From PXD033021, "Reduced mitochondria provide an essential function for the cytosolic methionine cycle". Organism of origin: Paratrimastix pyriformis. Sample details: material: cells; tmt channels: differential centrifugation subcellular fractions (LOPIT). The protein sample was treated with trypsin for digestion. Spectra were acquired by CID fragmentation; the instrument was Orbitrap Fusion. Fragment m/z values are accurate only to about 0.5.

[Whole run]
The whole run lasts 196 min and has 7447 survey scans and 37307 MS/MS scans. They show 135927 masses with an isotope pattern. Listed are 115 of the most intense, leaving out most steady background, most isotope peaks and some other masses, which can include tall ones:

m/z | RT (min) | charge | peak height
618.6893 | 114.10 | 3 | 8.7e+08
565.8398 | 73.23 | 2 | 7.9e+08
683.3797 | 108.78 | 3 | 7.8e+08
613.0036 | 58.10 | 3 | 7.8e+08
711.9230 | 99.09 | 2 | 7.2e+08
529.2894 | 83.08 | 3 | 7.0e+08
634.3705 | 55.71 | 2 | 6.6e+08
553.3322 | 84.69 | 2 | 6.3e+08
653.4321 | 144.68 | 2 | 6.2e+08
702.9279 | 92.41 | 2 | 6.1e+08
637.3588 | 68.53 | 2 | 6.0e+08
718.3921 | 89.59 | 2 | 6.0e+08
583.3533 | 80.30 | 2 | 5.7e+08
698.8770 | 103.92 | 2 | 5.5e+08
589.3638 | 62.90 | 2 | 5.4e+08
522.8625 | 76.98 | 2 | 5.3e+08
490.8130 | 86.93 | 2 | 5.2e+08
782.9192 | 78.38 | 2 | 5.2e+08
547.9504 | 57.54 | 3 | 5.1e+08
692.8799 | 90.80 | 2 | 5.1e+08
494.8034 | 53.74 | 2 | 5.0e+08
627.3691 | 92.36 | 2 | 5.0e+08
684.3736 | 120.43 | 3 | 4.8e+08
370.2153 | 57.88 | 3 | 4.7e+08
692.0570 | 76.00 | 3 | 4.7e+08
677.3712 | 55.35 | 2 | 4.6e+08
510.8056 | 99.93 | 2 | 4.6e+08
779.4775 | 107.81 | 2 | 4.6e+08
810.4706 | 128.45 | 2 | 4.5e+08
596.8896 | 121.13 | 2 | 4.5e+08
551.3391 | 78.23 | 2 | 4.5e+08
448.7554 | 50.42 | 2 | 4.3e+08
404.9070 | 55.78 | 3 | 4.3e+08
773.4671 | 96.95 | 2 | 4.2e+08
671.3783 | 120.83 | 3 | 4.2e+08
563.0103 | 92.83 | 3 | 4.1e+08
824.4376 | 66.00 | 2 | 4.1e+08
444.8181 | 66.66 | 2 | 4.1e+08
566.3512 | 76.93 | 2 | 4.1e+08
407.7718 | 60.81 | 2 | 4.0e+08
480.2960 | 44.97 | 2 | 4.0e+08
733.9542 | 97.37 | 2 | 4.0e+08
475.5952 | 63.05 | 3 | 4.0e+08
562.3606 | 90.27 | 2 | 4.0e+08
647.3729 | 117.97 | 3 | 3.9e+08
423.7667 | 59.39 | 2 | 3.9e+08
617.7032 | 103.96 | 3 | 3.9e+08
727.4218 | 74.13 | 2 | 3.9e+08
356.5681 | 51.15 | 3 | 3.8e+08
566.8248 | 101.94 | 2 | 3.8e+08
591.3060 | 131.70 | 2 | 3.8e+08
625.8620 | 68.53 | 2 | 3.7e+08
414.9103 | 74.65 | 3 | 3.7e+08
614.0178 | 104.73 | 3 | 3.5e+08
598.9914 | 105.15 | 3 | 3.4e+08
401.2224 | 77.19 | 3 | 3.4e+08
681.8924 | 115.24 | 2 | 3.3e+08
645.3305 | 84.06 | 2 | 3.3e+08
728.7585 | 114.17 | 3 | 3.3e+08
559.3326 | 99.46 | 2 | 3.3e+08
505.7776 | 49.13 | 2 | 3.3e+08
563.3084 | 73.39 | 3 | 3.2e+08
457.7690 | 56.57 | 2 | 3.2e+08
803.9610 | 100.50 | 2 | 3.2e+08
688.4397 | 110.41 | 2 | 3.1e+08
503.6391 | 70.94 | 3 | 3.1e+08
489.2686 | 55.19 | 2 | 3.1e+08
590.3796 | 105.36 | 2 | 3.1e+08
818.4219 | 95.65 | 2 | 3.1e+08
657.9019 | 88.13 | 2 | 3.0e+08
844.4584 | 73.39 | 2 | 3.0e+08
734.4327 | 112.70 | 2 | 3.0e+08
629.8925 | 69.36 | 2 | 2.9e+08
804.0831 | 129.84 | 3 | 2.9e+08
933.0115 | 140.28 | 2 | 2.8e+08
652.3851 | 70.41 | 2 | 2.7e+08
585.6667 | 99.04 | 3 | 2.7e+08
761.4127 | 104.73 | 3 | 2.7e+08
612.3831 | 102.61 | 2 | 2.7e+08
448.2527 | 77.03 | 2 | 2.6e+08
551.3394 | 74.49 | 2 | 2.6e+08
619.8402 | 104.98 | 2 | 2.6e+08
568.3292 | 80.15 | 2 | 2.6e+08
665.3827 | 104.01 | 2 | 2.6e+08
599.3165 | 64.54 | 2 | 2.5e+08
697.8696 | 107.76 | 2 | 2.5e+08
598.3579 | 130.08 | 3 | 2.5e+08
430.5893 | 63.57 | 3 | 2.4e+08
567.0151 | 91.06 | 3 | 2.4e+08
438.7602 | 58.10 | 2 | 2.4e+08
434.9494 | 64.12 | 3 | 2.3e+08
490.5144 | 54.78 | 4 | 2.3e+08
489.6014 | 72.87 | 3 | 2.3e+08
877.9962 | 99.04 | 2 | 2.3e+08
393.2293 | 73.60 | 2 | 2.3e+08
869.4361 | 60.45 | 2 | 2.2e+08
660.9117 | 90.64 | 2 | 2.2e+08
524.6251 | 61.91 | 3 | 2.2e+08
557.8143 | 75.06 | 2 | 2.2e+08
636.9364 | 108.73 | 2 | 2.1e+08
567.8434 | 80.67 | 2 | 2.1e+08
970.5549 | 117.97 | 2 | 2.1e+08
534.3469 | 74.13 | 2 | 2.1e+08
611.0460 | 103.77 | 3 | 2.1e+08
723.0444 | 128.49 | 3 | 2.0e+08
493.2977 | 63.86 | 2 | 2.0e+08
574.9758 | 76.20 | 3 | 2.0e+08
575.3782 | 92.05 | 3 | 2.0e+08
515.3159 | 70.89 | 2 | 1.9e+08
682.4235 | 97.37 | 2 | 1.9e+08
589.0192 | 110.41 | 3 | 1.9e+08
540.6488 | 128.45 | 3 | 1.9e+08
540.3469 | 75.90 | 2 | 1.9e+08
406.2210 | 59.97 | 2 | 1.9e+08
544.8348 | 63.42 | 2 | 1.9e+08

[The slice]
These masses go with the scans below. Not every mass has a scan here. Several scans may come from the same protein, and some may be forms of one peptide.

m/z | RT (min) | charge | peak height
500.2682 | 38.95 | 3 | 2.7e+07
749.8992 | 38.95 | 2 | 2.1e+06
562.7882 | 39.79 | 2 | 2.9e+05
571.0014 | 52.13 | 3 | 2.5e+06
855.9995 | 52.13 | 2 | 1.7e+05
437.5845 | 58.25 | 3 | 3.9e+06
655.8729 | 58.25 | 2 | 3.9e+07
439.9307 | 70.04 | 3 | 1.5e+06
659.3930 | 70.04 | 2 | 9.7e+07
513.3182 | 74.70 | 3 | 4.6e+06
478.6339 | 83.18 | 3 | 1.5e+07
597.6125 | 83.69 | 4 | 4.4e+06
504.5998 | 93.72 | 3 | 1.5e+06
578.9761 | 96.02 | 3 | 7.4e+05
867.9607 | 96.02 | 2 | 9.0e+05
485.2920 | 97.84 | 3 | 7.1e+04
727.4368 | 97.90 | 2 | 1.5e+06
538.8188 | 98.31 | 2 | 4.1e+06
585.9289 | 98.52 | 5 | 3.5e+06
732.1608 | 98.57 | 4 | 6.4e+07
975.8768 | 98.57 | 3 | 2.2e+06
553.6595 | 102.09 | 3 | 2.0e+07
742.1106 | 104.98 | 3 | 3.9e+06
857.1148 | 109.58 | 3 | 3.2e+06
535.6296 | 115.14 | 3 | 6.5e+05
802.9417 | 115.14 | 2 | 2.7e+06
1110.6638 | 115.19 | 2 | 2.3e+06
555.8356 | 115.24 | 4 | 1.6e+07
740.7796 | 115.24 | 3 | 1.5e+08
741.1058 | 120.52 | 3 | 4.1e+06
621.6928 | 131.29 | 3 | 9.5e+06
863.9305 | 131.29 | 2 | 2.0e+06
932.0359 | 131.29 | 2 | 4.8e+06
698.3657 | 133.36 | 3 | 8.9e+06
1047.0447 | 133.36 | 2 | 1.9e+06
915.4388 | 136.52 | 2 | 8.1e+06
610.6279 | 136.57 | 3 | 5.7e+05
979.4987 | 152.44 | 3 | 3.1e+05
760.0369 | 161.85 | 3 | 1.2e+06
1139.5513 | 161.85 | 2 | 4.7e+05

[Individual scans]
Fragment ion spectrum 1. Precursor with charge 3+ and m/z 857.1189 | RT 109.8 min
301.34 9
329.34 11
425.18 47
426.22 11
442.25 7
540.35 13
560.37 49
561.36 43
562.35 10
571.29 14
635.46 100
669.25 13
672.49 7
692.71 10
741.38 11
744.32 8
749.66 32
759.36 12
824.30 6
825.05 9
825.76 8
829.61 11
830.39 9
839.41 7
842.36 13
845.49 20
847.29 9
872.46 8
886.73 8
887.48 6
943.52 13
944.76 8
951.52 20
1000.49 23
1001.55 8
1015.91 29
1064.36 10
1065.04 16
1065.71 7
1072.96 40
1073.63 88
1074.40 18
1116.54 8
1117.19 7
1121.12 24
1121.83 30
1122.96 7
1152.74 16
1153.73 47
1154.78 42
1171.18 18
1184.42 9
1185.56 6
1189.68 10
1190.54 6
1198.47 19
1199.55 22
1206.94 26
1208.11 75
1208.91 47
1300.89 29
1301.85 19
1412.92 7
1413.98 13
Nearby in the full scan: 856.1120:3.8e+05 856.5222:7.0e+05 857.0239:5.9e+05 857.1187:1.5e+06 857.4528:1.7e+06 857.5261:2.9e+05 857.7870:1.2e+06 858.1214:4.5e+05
What it could be:
  [+229.1629]-VIETSLAELN[+0.9840]K[+229.1629]NEEDSYR - fairly high, 95%
Explained peaks: y3+ (425.18), y4+ (540.35), y5+ (669.25), y8++ (635.46), y10++ (749.66), y15++ (1000.49), y17++ (1121.12), b1+ (329.34), b2+ (442.25), b4+ (672.49), b6+ (872.46), b7+ (943.52), b10+ (1300.89), b11++ (829.61), b12++ (886.73), b13++ (951.52), b14++ (1015.91), b16++ (1116.54), b17++ (1198.47), a1+ (301.34), b15-H2O++ or y16++ (1064.36), b15++ or b8+ (1072.96), y3+ M+1 (426.22), b10+ M+1 (1301.85)

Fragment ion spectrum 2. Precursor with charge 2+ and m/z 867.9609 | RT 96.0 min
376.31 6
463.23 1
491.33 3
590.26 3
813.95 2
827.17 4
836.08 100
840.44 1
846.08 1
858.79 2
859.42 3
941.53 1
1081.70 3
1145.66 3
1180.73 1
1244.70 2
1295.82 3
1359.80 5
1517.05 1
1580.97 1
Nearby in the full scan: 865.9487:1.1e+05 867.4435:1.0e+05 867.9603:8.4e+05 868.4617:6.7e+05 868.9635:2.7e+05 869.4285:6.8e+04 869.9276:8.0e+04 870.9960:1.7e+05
What it could be:
  [+229.1629]-NFVGM[+15.9949]TFTTDK[+229.1629] - high, 99%
Explained peaks: y1+ (376.31), y6+ (941.53), y8+ (1145.66), b3+ (590.26), b10+ (1359.80), a2+ (463.23)

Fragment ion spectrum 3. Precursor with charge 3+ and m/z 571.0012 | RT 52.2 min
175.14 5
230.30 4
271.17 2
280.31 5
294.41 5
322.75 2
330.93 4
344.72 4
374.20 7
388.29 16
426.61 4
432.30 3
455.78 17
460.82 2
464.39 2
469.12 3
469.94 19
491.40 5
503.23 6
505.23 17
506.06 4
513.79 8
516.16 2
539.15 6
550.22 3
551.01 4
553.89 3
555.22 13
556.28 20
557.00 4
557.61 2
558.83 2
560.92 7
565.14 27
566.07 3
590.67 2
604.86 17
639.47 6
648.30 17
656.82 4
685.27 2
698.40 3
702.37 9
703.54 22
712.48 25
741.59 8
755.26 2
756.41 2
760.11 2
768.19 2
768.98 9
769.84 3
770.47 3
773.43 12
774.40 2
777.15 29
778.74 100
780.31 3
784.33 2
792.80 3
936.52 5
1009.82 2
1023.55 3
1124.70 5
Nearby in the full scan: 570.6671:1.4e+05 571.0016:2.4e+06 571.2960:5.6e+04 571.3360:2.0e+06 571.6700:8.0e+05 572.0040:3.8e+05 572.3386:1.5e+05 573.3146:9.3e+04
What it could be:
  [+229.1629]-K[+229.1629]TSYAQASQLR - high, 99%
Explained peaks: y1+ (175.14), y6+ (702.37), y7+ (773.43), y8+ (936.52), y9+ (1023.55), y10+ (1124.70), b1++ (294.41), b2++ (344.72), b3++ (388.29), b4++ (469.94), b5++ (505.23), b7++ (604.86), b8++ (648.30), b9++ (712.48), b10++ (768.98), y5-H2O+ (556.28), b9-H2O++ (703.54), prec-H2O+++ (565.14), y7+ M+1 (774.40)

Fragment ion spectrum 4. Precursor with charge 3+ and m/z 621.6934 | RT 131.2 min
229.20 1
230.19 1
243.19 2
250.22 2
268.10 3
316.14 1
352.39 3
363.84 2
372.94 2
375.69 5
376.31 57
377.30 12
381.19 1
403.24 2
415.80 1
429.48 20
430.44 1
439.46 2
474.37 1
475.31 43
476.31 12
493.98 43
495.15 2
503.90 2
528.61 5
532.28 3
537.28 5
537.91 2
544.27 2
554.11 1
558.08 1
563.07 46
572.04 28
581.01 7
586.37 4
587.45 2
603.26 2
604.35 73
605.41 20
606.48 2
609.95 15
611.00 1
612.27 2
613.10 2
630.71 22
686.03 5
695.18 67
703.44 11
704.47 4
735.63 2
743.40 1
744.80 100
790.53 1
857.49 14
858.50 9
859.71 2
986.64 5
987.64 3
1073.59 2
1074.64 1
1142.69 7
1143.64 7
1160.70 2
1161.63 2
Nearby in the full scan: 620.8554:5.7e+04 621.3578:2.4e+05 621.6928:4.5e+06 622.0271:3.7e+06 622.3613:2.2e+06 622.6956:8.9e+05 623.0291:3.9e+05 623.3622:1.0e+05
What it could be:
  [+229.1629]-WQSLIESSVEVK[+229.1629] - high, 99%
Explained peaks: y1+ (376.31), y2+ (475.31), y3+ (604.35), y4+ (703.44), y4++ (352.39), y6++ (439.46), b5+ (857.49), b5++ (429.48), b6+ (986.64), b6++ (493.98), b7+ (1073.59), b7++ (537.28), b8+ (1160.70), b8++ (581.01), b9++ (630.71), b10++ (695.18), b11++ (744.80), y3-H2O+ (586.37), b8-H2O++ (572.04), b10-H2O++ (686.03), y1+ M+1 (377.30), y2+ M+1 (476.31), y3-H2O+ M+1 (587.45), y3+ M+1 (605.41), y4+ M+1 (704.47), b5+ M+1 (858.50), b6+ M+1 (987.64), b7+ M+1 (1074.64), b8+ M+1 (1161.63)

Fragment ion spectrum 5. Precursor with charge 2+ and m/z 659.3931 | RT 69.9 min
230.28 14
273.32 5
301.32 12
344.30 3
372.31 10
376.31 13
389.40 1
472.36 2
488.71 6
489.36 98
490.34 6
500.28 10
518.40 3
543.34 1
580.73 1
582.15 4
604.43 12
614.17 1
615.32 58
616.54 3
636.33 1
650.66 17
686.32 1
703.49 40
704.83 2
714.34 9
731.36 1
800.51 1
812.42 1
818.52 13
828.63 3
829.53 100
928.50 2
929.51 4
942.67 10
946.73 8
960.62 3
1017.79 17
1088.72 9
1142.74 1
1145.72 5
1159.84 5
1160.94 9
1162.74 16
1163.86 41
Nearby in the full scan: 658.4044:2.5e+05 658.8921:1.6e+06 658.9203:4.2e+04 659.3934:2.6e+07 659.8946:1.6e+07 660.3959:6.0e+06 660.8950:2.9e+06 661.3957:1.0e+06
What it could be:
  [+229.1629]-AAQDVDLK[+229.1629] - high, 99%
Explained peaks: y1+ (376.31), y2+ (489.36), y3+ (604.43), y4+ (703.49), y5+ (818.52), y6+ (946.73), y7+ (1017.79), b1+ (301.32), b2+ (372.31), b3+ (500.28), b4+ (615.32), b5+ (714.34), b6+ (829.53), b7+ (942.67), y5-H2O+ (800.51), y6-NH3+ (929.51), a1+ (273.32), a2+ (344.30), prec-H2O++ (650.66), y2+ M+1 (490.34)

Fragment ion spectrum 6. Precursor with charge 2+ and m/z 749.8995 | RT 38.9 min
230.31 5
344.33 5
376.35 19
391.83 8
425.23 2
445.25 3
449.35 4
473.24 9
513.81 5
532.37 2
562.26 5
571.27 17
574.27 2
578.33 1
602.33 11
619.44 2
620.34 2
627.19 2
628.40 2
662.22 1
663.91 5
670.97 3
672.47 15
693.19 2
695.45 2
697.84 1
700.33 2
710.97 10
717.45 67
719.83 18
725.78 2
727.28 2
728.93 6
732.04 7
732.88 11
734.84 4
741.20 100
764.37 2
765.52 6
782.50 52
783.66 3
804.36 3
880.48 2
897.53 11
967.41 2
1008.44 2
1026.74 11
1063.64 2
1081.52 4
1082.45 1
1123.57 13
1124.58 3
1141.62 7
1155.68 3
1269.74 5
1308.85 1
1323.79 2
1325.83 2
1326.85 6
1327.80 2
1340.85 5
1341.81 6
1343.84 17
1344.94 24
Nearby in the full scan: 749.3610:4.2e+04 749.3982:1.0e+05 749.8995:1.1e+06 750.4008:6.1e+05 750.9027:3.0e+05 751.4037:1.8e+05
What it could be:
  [+229.1629]-NEEDSYRK[+229.1629] - high, 99%
Explained peaks: y1+ (376.35), y2+ (532.37), y3+ (695.45), y4+ (782.50), y4++ (391.83), y5+ (897.53), y5++ (449.35), y6+ (1026.74), y6++ (513.81), y7+ (1155.68), b1+ (344.33), b2+ (473.24), b3+ (602.33), b4+ (717.45), b5+ (804.36), b6+ (967.41), b7+ (1123.57), b7++ (562.26), y4-NH3+ (765.52), b4-NH3+ (700.33), a2+ (445.25), a3+ (574.27), prec-H2O++ (741.20), y4+ M+1 (783.66), b7+ M+1 (1124.58)

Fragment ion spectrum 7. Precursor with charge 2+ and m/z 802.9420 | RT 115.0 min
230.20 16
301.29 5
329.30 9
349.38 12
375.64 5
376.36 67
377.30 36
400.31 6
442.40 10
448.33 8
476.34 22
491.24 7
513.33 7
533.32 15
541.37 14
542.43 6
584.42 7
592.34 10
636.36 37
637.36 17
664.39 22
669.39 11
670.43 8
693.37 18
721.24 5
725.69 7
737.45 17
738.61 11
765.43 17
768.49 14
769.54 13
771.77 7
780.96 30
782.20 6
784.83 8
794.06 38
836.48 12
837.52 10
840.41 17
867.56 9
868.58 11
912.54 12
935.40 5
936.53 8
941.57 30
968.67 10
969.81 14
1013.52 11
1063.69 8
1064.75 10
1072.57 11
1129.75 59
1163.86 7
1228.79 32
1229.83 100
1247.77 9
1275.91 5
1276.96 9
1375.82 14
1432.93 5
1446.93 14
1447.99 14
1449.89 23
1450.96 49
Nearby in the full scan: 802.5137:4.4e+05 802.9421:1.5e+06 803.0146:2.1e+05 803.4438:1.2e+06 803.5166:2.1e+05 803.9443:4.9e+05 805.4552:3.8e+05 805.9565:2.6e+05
Relative to scan 2, the neutral mass is about 130.04 Da lighter. The peaks in common include scan 2's y1+ and y6+. Moved by the same mass: scan 2's b10+ to 1229.83 (b9+ here).
What it could be:
  [+229.1629]-FVGMTFTTDK[+229.1629] - high, 99%
Explained peaks: y1+ (376.36), y2+ (491.24), y3+ (592.34), y4+ (693.37), y5+ (840.41), y6+ (941.57), y7+ (1072.57), y8+ (1129.75), y9+ (1228.79), b2+ (476.34), b3+ (533.32), b4+ (664.39), b5+ (765.43), b6+ (912.54), b7+ (1013.52), b9+ (1229.83), a1+ (349.38), a2+ (448.33), a4+ (636.36), a5+ (737.45), prec-H2O++ (794.06)

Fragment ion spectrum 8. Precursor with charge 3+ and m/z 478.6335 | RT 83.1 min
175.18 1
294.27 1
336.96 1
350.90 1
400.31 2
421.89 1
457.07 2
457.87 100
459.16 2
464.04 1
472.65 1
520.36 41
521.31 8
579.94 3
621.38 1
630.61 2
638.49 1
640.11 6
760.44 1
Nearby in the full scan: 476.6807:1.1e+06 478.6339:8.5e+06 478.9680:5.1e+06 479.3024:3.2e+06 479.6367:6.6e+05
What it could be:
  [+229.1629]-K[+229.1629]IVDPFTR - high, 99%
Explained peaks: y4+ (520.36), b4++ (457.87), b6++ (579.94), b7++ (630.61), y4+ M+1 (521.31)

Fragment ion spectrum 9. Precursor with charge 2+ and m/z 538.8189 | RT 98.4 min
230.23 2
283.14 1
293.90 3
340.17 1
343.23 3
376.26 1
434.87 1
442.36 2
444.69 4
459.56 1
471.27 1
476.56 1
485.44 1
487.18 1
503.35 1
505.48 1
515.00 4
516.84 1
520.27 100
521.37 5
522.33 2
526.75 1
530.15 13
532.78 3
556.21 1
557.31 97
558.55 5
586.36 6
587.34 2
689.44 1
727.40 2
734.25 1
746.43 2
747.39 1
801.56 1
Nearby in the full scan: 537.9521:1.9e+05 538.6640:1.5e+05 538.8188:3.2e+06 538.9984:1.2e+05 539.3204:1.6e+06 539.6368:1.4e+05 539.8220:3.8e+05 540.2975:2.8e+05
What it could be:
  [+229.1629]-IVDPFTR - fairly high, 85%
Explained peaks: y4+ (520.27), b1+ (343.23), b3+ (557.31), y4+ M+1 (521.37)

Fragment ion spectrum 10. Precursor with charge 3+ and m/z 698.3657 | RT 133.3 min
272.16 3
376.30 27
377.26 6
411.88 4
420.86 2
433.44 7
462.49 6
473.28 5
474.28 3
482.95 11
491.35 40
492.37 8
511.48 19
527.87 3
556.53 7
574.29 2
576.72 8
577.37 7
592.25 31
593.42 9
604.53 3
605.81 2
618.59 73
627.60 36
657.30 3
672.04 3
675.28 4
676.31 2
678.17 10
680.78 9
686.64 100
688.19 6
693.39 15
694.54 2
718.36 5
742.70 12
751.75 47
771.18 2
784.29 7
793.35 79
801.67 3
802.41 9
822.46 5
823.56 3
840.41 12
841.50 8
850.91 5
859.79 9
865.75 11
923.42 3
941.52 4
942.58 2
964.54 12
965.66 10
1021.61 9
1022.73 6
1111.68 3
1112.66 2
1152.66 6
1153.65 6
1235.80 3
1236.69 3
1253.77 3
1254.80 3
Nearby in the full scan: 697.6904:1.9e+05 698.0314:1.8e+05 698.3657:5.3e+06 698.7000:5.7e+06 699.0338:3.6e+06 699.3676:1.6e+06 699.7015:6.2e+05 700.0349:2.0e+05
Compared with scan 7, the neutral mass is about 488.21 Da heavier. Recurring here: scan 7's y1+, y2+, y3+, y4+, y5+ and y6+. Moved by the same mass: that scan's b2+ to 964.54 (b6+ here), b3+ to 1021.61 (b7+ here), b4+ to 1152.66 (b8+ here), b5+ to 1253.77 (b9+ here).
What it could be:
  [+229.1629]-C[+57.0215]LTNFVGMTFTTDK[+229.1629] - high, 99%
Explained peaks: y1+ (376.30), y2+ (491.35), y3+ (592.25), y4+ (693.39), y5+ (840.41), y5++ (420.86), y6+ (941.52), b4+ (718.36), b6+ (964.54), b6++ (482.95), b7+ (1021.61), b7++ (511.48), b8+ (1152.66), b8++ (576.72), b9+ (1253.77), b9++ (627.60), b11++ (751.75), b13++ (859.79), y2-H2O+ (473.28), y3-H2O+ (574.29), y5-H2O+ (822.46), b9-H2O++ (618.59), y1+ M+1 (377.26), y2+ M+1 (492.37), y3+ M+1 (593.42), y4+ M+1 (694.54), y6+ M+1 (942.58), b7+ M+1 (1022.73), b8+ M+1 (1153.65)

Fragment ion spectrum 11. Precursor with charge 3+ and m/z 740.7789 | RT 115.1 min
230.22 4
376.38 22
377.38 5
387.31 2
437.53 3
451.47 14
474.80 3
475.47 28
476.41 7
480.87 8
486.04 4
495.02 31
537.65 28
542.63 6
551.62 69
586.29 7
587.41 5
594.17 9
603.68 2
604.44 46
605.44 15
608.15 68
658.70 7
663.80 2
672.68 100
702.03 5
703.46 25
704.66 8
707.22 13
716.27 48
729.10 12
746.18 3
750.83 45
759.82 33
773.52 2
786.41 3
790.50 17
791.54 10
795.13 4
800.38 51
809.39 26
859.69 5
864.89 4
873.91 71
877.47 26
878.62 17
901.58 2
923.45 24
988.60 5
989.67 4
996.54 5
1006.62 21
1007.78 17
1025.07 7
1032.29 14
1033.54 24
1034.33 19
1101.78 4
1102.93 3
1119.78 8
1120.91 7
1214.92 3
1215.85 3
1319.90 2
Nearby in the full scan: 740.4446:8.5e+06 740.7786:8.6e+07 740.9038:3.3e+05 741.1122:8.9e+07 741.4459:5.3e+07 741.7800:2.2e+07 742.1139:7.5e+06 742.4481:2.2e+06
Against scan 4, this peptide measures about 357.26 Da heavier. Shared peaks include scan 4's y1+, y2+, y3+ and y4+. Moved by the same mass, divided by the ion's charge: that scan's b5++ to 608.15 (b6++ here), b6++ to 672.68 (b7++ here), b7++ to 716.27 (b8++ here), b8++ to 759.82 (b9++ here), b10++ to 873.91 (b11++ here).
What it could be:
  [+229.1629]-K[+229.1629]WQSLIESSVEVK[+229.1629] - high, 99%
Explained peaks: y1+ (376.38), y2+ (475.47), y3+ (604.44), y4+ (703.46), y5+ (790.50), y6+ (877.47), y7+ (1006.62), y8+ (1119.78), y10+ (1319.90), b3+ (901.58), b3++ (451.47), b4+ (988.60), b4++ (495.02), b5+ (1101.78), b5++ (551.62), b6++ (608.15), b7++ (672.68), b8++ (716.27), b9++ (759.82), b11++ (873.91), b12++ (923.45), b8-H2O++ (707.22), y1+ M+1 (377.38), y2+ M+1 (476.41), y3+ M+1 (605.44), y5+ M+1 (791.54), y6+ M+1 (878.62), b4+ M+1 (989.67), y7+ M+1 (1007.78), b5+ M+1 (1102.93), y8+ M+1 (1120.91)

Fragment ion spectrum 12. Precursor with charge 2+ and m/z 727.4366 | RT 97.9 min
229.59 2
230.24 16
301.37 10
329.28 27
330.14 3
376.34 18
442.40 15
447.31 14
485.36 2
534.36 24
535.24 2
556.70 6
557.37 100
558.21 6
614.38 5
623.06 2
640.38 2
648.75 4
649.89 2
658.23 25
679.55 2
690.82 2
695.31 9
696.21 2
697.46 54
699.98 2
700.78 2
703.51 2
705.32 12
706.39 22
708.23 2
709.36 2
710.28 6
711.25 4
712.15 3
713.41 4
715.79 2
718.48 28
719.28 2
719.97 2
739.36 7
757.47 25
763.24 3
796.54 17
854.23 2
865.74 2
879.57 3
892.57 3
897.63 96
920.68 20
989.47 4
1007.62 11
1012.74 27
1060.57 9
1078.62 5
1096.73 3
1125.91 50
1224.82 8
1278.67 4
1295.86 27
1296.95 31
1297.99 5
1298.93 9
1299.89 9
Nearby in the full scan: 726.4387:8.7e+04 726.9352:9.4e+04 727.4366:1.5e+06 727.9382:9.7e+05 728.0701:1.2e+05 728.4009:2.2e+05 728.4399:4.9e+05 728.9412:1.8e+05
What it could be:
  [+229.1629]-VLDTVYSAK[+229.1629] - high, 99%
Explained peaks: y1+ (376.34), y2+ (447.31), y3+ (534.36), y4+ (697.46), y5+ (796.54), y6+ (897.63), y7+ (1012.74), y8+ (1125.91), b1+ (329.28), b2+ (442.40), b3+ (557.37), b5+ (757.47), b6+ (920.68), b7+ (1007.62), b8+ (1078.62), y4-H2O+ (679.55), y6-H2O+ (879.57), b4-H2O+ (640.38), b8-H2O+ (1060.57), a1+ (301.37), a6+ (892.57), prec-H2O++ (718.48), y3+ M+1 (535.24), b3+ M+1 (558.21)

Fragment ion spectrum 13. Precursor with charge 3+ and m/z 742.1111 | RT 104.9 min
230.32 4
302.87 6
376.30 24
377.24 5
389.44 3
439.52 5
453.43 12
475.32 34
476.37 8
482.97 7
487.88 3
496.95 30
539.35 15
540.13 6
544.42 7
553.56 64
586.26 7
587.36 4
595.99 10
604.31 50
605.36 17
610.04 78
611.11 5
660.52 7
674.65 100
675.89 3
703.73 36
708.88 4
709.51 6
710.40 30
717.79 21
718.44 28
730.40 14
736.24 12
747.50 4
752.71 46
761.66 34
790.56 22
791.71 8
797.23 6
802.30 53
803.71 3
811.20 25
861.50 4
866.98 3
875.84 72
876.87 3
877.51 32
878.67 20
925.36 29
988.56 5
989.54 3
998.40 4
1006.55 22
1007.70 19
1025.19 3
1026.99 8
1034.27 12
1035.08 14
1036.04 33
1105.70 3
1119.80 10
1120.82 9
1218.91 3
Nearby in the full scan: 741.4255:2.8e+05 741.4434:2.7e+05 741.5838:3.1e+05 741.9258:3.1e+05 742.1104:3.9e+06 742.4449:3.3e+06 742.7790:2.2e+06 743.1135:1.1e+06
Against scan 11, this peptide measures about 4.00 Da heavier. Shared peaks include scan 11's y1+, y2+, y3+, y5+ and y7+. Moved by the same mass, divided by the ion's charge: scan 11's b3++ to 453.43, b4++ to 496.95, b5+ to 1105.70, b5++ to 553.56, b6++ to 610.04.
What it could be:
  [+229.1629]-K[+229.1629]W[+3.9949]QSLIESSVEVK[+229.1629] - fairly high, 90%
Explained peaks: y1+ (376.30), y2+ (475.32), y3+ (604.31), y3++ (302.87), y5+ (790.56), y6++ (439.52), y7+ (1006.55), y10++ (660.52), b2++ (389.44), b3++ (453.43), b4++ (496.95), b5+ (1105.70), b5++ (553.56), b6++ (610.04), b7++ (674.65), b8++ (717.79), b9++ (761.66), b10++ (811.20), b11++ (875.84), b12++ (925.36), y7-H2O+ (988.56), b8-H2O++ (708.88), y6+ or a3+ (877.51), prec-H2O+++ (736.24), y1+ M+1 (377.24), y2+ M+1 (476.37), y3+ M+1 (605.36), y5+ M+1 (791.71)

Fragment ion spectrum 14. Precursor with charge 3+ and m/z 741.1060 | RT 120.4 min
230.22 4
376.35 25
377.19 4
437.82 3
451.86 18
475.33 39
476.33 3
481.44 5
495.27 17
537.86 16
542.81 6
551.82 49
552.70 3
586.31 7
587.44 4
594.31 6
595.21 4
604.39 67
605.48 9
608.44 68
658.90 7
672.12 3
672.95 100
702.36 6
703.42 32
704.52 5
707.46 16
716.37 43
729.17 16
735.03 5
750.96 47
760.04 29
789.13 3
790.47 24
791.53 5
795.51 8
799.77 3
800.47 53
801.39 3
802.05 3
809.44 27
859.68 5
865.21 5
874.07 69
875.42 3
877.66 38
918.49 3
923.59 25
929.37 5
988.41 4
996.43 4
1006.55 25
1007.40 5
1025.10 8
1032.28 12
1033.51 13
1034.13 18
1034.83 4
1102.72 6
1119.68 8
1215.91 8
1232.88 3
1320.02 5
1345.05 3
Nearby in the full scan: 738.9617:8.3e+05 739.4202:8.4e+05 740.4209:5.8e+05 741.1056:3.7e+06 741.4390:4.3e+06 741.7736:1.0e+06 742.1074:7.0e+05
Relative to scan 11, this peptide measures about 0.98 Da heavier. Shared peaks include that scan's y1+, y2+, y3+, y4+, y5+, y6+, y7+ and y8+.
What it could be:
  [+229.1629]-K[+229.1629]WQ[+0.9840]SLIESSVEVK[+229.1629] - fairly high, 95%
Explained peaks: y1+ (376.35), y2+ (475.33), y3+ (604.39), y4+ (703.42), y5+ (790.47), y6+ (877.66), y7+ (1006.55), y8+ (1119.68), b3++ (451.86), b5+ (1102.72), b5++ (551.82), b6++ (608.44), b7++ (672.95), b8++ (716.37), b9++ (760.04), b11++ (874.07), b12++ (923.59), y3-H2O+ (586.31), b8-H2O++ (707.46), b9-H2O++ (750.96), b10-H2O++ (800.47), y1+ M+1 (377.19), y2+ M+1 (476.33), y3+ M+1 (605.48), y4+ M+1 (704.52), y5+ M+1 (791.53), y7+ M+1 (1007.40)

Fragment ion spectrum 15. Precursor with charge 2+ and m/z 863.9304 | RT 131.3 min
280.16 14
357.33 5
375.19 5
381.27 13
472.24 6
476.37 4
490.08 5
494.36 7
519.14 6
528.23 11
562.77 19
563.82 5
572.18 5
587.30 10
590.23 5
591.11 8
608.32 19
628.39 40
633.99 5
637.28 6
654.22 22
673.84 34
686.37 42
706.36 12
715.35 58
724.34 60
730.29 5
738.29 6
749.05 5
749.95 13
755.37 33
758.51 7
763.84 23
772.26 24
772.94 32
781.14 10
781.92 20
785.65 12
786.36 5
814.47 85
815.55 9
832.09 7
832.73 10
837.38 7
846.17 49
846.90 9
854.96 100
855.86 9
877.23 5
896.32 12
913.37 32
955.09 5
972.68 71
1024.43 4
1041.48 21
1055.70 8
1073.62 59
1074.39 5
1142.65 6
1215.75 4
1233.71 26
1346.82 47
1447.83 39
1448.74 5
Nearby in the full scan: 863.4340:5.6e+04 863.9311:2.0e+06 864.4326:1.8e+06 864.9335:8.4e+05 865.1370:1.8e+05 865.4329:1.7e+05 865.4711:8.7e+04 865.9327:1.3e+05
What it could be:
  [+229.1629]-IEDVQGTTC[+57.0215]LTNF - high, 99%
Explained peaks: y2+ (280.16), y3+ (381.27), y4+ (494.36), y5+ (654.22), y6+ (755.37), y8+ (913.37), y9+ (1041.48), b2+ (472.24), b3+ (587.30), b4+ (686.37), b5+ (814.47), b7+ (972.68), b8+ (1073.62), b9+ (1233.71), b10+ (1346.82), b11+ (1447.83), y4-H2O+ (476.37), y5-NH3+ (637.28), y6-NH3+ (738.29), y8-NH3+ (896.32), y9-NH3+ (1024.43), b8-H2O+ (1055.70), b9-H2O+ (1215.75), a5+ (786.36), prec-H2O++ (854.96), b5+ M+1 (815.55), b11+ M+1 (1448.74)

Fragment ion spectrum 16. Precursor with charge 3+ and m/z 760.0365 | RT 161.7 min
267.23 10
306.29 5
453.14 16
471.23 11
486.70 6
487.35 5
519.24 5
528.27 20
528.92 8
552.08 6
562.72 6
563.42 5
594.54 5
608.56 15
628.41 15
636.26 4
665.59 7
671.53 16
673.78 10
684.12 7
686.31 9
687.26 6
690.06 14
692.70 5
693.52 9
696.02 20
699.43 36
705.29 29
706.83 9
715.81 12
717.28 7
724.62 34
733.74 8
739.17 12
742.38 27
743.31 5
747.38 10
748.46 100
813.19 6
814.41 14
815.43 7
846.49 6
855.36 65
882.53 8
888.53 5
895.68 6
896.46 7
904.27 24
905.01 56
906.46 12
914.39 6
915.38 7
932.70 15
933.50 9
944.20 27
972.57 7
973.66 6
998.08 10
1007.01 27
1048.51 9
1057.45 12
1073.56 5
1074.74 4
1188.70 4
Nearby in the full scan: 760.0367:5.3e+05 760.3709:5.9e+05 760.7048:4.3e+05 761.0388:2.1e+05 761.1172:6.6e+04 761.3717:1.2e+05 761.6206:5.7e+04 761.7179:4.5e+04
Against scan 15, this peptide measures about 551.24 Da heavier. Shared peaks include scan 15's b4+, b7+ and b8+.
What it could be:
  [+229.1629]-IEDVQGTTC[+57.0215]LTNFVGM[+15.9949]TF - fairly high, 90%
Explained peaks: y2+ (267.23), y4+ (471.23), y6+ (717.28), b4+ (686.31), b7+ (972.57), b8+ (1073.56), b10++ (673.78), b11++ (724.62), b13++ (855.36), b17++ (1057.45), y4-H2O+ (453.14), y6-H2O+ (699.43), y8-H2O+ (914.39), y8-NH3+ (915.38), b9-H2O++ (608.56), b5+ or y7-NH3+ (814.41)

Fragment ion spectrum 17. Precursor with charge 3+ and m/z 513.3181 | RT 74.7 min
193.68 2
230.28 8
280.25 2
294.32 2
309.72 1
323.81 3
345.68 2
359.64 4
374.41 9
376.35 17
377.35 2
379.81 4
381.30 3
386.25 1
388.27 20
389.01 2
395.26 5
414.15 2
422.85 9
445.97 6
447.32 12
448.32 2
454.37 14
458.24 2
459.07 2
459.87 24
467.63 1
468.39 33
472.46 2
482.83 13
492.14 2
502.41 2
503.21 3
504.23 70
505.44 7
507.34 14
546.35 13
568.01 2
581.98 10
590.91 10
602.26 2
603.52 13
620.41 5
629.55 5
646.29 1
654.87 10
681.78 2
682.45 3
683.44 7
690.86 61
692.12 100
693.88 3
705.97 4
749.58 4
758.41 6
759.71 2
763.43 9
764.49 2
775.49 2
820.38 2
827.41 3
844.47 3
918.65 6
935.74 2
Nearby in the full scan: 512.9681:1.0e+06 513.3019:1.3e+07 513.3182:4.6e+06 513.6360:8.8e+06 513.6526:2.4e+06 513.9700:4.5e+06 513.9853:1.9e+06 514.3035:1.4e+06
What it could be:
  [+229.1629]-K[+229.1629]MAEIMK[+229.1629] - fairly high, 90%
Explained peaks: y1+ (376.35), y2+ (507.34), y3+ (620.41), y4+ (749.58), b1++ (294.32), b4+ (918.65), b4++ (459.87), b6++ (581.98), y3-NH3+ (603.52), y1+ M+1 (377.35)

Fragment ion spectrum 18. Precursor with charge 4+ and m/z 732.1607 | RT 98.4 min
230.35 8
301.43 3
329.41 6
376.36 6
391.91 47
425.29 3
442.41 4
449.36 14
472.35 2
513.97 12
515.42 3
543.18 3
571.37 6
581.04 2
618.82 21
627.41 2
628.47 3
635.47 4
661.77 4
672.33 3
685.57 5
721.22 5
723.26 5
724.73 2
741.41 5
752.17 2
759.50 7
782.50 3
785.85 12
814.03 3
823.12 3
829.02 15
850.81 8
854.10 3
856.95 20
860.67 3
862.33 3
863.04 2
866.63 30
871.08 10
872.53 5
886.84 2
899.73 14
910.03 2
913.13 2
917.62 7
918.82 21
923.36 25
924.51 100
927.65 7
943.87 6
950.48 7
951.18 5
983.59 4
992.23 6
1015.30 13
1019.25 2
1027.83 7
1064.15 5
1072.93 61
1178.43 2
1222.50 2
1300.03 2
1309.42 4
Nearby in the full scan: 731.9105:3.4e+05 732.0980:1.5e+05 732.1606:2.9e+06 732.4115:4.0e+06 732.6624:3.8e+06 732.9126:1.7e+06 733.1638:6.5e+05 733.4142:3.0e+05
Relative to scan 6, the neutral mass is about 1426.83 Da heavier. Shared peaks include scan 6's y1+, y4+, y4++, y5++ and y6++.
What it could be:
  [+229.1629]-VIETSLAELNK[+229.1629]NEEDSYRK[+229.1629] - high, 99%
Explained peaks: y1+ (376.36), y4+ (782.50), y4++ (391.91), y5++ (449.36), y6++ (513.97), y9++ (814.03), y10++ (871.08), y11++ (927.65), y11+++ (618.82), y12++ (992.23), y13++ (1027.83), y16++ (1178.43), y18+++ (866.63), b1+ (329.41), b2+ (442.41), b3+ (571.37), b5+ (759.50), b6+ (872.53), b7+ (943.87), b14++ (1015.30), y11-H2O++ (918.82), a1+ (301.43), b11++ or y17+++ (829.02), b15++ or b8+ (1072.93)

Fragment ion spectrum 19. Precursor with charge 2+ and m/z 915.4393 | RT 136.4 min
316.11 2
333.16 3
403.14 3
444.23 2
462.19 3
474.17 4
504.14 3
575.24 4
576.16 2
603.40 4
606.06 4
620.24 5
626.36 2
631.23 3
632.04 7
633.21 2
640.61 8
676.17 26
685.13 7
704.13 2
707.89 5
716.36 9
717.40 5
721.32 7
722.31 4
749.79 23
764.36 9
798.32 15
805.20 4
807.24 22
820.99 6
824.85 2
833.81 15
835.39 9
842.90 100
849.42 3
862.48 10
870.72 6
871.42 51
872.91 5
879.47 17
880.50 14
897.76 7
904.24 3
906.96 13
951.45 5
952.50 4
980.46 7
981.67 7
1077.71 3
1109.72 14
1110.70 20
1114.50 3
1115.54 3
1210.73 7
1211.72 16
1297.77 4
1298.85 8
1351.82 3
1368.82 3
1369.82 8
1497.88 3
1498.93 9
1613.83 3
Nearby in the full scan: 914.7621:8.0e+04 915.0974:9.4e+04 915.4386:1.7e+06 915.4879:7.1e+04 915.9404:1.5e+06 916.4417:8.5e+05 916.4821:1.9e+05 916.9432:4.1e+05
What it could be:
  [+229.1629]-LMELYTETSAEDAGA - fairly high, 90%
Explained peaks: y4+ (333.16), y5+ (462.19), y7+ (620.24), y8+ (721.32), y10+ (951.45), y11+ (1114.50), b2+ (474.17), b3+ (603.40), b4+ (716.36), b5+ (879.47), b6+ (980.46), b7+ (1109.72), b8+ (1210.73), b9+ (1297.77), b10+ (1368.82), b11+ (1497.88), y5-H2O+ (444.23), b5-NH3+ (862.48), a3+ (575.24), b4+ M+1 (717.40), y8+ M+1 (722.31)

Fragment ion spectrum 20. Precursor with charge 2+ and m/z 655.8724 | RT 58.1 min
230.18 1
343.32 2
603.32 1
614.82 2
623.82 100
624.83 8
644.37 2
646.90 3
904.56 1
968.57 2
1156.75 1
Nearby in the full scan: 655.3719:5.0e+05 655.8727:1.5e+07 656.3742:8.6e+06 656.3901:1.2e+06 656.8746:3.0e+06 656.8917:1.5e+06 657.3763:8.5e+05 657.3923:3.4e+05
What it could be:
  [+229.1629]-LTAESM[+15.9949]GK[+229.1629] - fairly high, 90%
Explained peaks: b1+ (343.32), b4+ (644.37), prec-H2O++ (646.90)

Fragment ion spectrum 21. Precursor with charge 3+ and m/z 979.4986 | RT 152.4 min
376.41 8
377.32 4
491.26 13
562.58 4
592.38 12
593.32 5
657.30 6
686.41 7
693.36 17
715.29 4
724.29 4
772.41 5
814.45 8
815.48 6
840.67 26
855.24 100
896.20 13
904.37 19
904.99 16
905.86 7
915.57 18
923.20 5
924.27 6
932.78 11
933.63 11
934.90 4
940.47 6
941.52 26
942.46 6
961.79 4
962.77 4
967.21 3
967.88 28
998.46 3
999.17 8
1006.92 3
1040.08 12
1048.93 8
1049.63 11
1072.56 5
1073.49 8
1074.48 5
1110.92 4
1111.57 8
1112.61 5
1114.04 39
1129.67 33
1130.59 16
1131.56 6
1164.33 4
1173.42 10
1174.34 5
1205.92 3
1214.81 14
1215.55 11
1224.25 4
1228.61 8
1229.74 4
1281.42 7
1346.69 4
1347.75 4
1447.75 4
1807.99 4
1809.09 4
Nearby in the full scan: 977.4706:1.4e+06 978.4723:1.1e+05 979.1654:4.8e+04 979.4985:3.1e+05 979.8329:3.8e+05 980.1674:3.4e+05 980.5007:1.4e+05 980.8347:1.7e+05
Compared with scan 10, the neutral mass is about 843.40 Da heavier. Recurring here: that scan's y1+, y2+, y3+, y4+, y5+ and y6+. Moved by the same mass, divided by the ion's charge: scan 10's b6+ to 1807.99 (b14+ here), b6++ to 904.37 (b14++ here), b8++ to 998.46 (b16++ here), b9++ to 1048.93 (b17++ here), b11++ to 1173.42 (b19++ here).
What it could be:
  [+229.1629]-IEDVQGTTC[+57.0215]LTNFVGMTFTTDK[+229.1629] - high, 99%
Explained peaks: y1+ (376.41), y2+ (491.26), y3+ (592.38), y4+ (693.36), y5+ (840.67), y6+ (941.52), y7+ (1072.56), y8+ (1129.67), y9+ (1228.61), b4+ (686.41), b5+ (814.45), b8+ (1073.49), b10+ (1346.69), b11+ (1447.75), b11++ (724.29), b13++ (855.24), b14+ (1807.99), b14++ (904.37), b16++ (998.46), b17++ (1048.93), b19++ (1173.42), y8-H2O+ (1111.57), b9-H2O+ (1215.55), b11-H2O++ (715.29), b12-H2O++ (772.41), b17-H2O++ (1040.08), b18-H2O++ (1114.04), b20-H2O++ (1214.81), y14++ or b15++ (932.78), y3+ M+1 (593.32), b5+ M+1 (815.48), y6+ M+1 (942.46), b8+ M+1 (1074.48), y8+ M+1 (1130.59), y9+ M+1 (1229.74), b14+ M+1 (1809.09)

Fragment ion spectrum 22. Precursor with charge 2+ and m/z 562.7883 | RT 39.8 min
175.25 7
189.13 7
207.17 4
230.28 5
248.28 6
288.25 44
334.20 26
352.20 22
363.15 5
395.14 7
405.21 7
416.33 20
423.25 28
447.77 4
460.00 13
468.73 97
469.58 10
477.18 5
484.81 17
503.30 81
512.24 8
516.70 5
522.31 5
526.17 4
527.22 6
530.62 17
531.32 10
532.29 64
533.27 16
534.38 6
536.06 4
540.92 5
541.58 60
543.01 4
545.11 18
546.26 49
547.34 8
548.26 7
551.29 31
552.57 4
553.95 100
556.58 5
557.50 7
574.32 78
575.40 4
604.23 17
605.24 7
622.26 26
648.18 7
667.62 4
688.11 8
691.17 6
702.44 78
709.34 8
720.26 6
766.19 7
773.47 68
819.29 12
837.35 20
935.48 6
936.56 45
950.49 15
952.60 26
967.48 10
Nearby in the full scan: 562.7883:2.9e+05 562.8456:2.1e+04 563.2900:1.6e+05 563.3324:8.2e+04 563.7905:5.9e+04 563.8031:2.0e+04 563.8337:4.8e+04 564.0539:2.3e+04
Compared with scan 3, this peptide measures about 586.42 Da lighter. The peaks in common include scan 3's y1+, y6+, y7+ and y8+.
What it could be:
  TSYAQASQLR - high, 99%
Explained peaks: y1+ (175.25), y2+ (288.25), y3+ (416.33), y4+ (503.30), y5+ (574.32), y6+ (702.44), y7+ (773.47), y8+ (936.56), y8++ (468.73), b2+ (189.13), b3+ (352.20), b4+ (423.25), b5+ (551.29), b6+ (622.26), b7+ (709.34), b8+ (837.35), b9+ (950.49), y8-H2O++ (460.00), b3-H2O+ (334.20), b4-H2O+ (405.21), b6-H2O+ (604.23), a4+ (395.14), prec-H2O++ (553.95), y5+ M+1 (575.40)

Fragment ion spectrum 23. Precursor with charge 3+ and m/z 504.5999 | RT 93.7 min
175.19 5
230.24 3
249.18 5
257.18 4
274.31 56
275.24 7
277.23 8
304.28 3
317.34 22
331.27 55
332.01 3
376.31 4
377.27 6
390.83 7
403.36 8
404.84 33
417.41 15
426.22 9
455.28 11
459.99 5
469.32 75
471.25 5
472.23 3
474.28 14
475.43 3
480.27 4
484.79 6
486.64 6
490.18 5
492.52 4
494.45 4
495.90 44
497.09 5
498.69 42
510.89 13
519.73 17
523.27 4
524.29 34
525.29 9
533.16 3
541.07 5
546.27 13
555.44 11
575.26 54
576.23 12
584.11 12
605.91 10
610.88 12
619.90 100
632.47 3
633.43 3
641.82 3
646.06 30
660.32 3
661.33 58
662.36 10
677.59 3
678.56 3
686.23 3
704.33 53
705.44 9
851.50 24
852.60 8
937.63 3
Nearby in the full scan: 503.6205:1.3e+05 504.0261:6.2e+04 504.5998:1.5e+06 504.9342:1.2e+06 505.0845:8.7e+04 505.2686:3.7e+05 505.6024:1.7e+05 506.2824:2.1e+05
What it could be:
  [+229.1629]-FFHFETAEVR - high, 99%
Explained peaks: y1+ (175.19), y2+ (274.31), y3+ (403.36), y4+ (474.28), y5+ (575.26), y6+ (704.33), y7+ (851.50), y7++ (426.22), b1+ (377.27), b2+ (524.29), b3+ (661.33), b3++ (331.27), b4++ (404.84), b5++ (469.32), b6++ (519.73), b7++ (555.44), b8++ (619.90), y2-NH3+ (257.18), y7-H2O++ (417.41), b6-H2O++ (510.89), b7-H2O++ (546.27), b8-H2O++ (610.88), a3+ (633.43), prec-H2O+++ (498.69), y4+ M+1 (475.43), b2+ M+1 (525.29), y5+ M+1 (576.23), b3+ M+1 (662.36), y6+ M+1 (705.44), y7+ M+1 (852.60)

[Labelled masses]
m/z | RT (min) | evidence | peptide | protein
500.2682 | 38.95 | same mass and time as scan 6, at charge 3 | [+229.1629]-NEEDSYRK[+229.1629] | Small ribosomal subunit protein eS1 (A0ABQ9YMN6)
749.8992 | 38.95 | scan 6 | [+229.1629]-NEEDSYRK[+229.1629] | Small ribosomal subunit protein eS1 (A0ABQ9YMN6)
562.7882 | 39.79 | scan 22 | TSYAQASQLR | Small ribosomal subunit protein eS1 (A0ABQ9YMN6)
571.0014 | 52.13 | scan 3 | [+229.1629]-K[+229.1629]TSYAQASQLR | Small ribosomal subunit protein eS1 (A0ABQ9YMN6)
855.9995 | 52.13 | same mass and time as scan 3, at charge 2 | [+229.1629]-K[+229.1629]TSYAQASQLR | Small ribosomal subunit protein eS1 (A0ABQ9YMN6)
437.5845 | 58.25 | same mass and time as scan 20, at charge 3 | [+229.1629]-LTAESM[+15.9949]GK[+229.1629] | Small ribosomal subunit protein eS1 (A0ABQ9YMN6)
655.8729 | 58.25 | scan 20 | [+229.1629]-LTAESM[+15.9949]GK[+229.1629] | Small ribosomal subunit protein eS1 (A0ABQ9YMN6)
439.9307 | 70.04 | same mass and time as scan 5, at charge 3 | [+229.1629]-AAQDVDLK[+229.1629] | Small ribosomal subunit protein eS1 (A0ABQ9YMN6)
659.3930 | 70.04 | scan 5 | [+229.1629]-AAQDVDLK[+229.1629] | Small ribosomal subunit protein eS1 (A0ABQ9YMN6)
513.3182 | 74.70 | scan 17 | [+229.1629]-K[+229.1629]MAEIMK[+229.1629] | Small ribosomal subunit protein eS1 (A0ABQ9YMN6)
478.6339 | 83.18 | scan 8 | [+229.1629]-K[+229.1629]IVDPFTR | Small ribosomal subunit protein eS1 (A0ABQ9YMN6)
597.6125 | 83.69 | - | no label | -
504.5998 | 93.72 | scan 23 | [+229.1629]-FFHFETAEVR | Stress protein (A0ABQ8UZP3)
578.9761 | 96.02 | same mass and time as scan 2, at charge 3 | [+229.1629]-NFVGM[+15.9949]TFTTDK[+229.1629] | Small ribosomal subunit protein eS1 (A0ABQ9YMN6)
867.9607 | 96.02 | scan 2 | [+229.1629]-NFVGM[+15.9949]TFTTDK[+229.1629] | Small ribosomal subunit protein eS1 (A0ABQ9YMN6)
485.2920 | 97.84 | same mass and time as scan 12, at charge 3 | [+229.1629]-VLDTVYSAK[+229.1629] | Stress protein (A0ABQ8UZP3)
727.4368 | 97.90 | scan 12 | [+229.1629]-VLDTVYSAK[+229.1629] | Stress protein (A0ABQ8UZP3)
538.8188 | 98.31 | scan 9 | [+229.1629]-IVDPFTR | Small ribosomal subunit protein eS1 (A0ABQ9YMN6)
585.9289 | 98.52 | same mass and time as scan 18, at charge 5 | [+229.1629]-VIETSLAELNK[+229.1629]NEEDSYRK[+229.1629] | Small ribosomal subunit protein eS1 (A0ABQ9YMN6)
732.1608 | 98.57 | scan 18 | [+229.1629]-VIETSLAELNK[+229.1629]NEEDSYRK[+229.1629] | Small ribosomal subunit protein eS1 (A0ABQ9YMN6)
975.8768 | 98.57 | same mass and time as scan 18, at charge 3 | [+229.1629]-VIETSLAELNK[+229.1629]NEEDSYRK[+229.1629] | Small ribosomal subunit protein eS1 (A0ABQ9YMN6)
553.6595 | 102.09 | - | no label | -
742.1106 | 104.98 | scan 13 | [+229.1629]-K[+229.1629]W[+3.9949]QSLIESSVEVK[+229.1629] | Small ribosomal subunit protein eS1 (A0ABQ9YMN6)
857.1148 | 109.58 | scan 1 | [+229.1629]-VIETSLAELN[+0.9840]K[+229.1629]NEEDSYR | Small ribosomal subunit protein eS1 (A0ABQ9YMN6)
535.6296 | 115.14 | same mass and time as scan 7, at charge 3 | [+229.1629]-FVGMTFTTDK[+229.1629] | Small ribosomal subunit protein eS1 (A0ABQ9YMN6)
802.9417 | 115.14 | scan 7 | [+229.1629]-FVGMTFTTDK[+229.1629] | Small ribosomal subunit protein eS1 (A0ABQ9YMN6)
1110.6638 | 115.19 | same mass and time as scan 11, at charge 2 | [+229.1629]-K[+229.1629]WQSLIESSVEVK[+229.1629] | Small ribosomal subunit protein eS1 (A0ABQ9YMN6)
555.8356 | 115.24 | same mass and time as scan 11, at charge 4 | [+229.1629]-K[+229.1629]WQSLIESSVEVK[+229.1629] | Small ribosomal subunit protein eS1 (A0ABQ9YMN6)
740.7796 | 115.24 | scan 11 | [+229.1629]-K[+229.1629]WQSLIESSVEVK[+229.1629] | Small ribosomal subunit protein eS1 (A0ABQ9YMN6)
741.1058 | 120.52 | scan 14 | [+229.1629]-K[+229.1629]WQ[+0.9840]SLIESSVEVK[+229.1629] | Small ribosomal subunit protein eS1 (A0ABQ9YMN6)
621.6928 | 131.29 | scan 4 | [+229.1629]-WQSLIESSVEVK[+229.1629] | Small ribosomal subunit protein eS1 (A0ABQ9YMN6)
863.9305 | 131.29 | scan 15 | [+229.1629]-IEDVQGTTC[+57.0215]LTNF | Small ribosomal subunit protein eS1 (A0ABQ9YMN6)
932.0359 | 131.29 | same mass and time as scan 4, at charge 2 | [+229.1629]-WQSLIESSVEVK[+229.1629] | Small ribosomal subunit protein eS1 (A0ABQ9YMN6)
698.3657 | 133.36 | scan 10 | [+229.1629]-C[+57.0215]LTNFVGMTFTTDK[+229.1629] | Small ribosomal subunit protein eS1 (A0ABQ9YMN6)
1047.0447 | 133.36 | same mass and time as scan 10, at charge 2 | [+229.1629]-C[+57.0215]LTNFVGMTFTTDK[+229.1629] | Small ribosomal subunit protein eS1 (A0ABQ9YMN6)
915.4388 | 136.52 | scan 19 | [+229.1629]-LMELYTETSAEDAGA | Small ribosomal subunit protein eS1 (A0ABQ9YMN6)
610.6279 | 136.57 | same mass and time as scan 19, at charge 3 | [+229.1629]-LMELYTETSAEDAGA | Small ribosomal subunit protein eS1 (A0ABQ9YMN6)
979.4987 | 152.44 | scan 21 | [+229.1629]-IEDVQGTTC[+57.0215]LTNFVGMTFTTDK[+229.1629] | Small ribosomal subunit protein eS1 (A0ABQ9YMN6)
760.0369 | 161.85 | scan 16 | [+229.1629]-IEDVQGTTC[+57.0215]LTNFVGM[+15.9949]TF | Small ribosomal subunit protein eS1 (A0ABQ9YMN6)
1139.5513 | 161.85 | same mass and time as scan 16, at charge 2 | [+229.1629]-IEDVQGTTC[+57.0215]LTNFVGM[+15.9949]TF | Small ribosomal subunit protein eS1 (A0ABQ9YMN6)

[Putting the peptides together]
- Scans 1, 2, 3, 4, 5, 6, 7, 8, 9, 10, 11, 13, 14, 15, 16, 17, 18, 19, 20, 21 and 22: 19 peptides of Small ribosomal subunit protein eS1 (PAPYR_7899, A0ABQ9YMN6). These scans cover residues 20-27, 66-84, 89-110, 117-129, 153-163, 168-174, 176-183, 189-196 and 229-243 of its 265 residues.
- Scans 12 and 23: 2 peptides of Stress protein (PAPYR_864, A0ABQ8UZP3). These scans cover residues 56-64 and 191-200 of its 568 residues.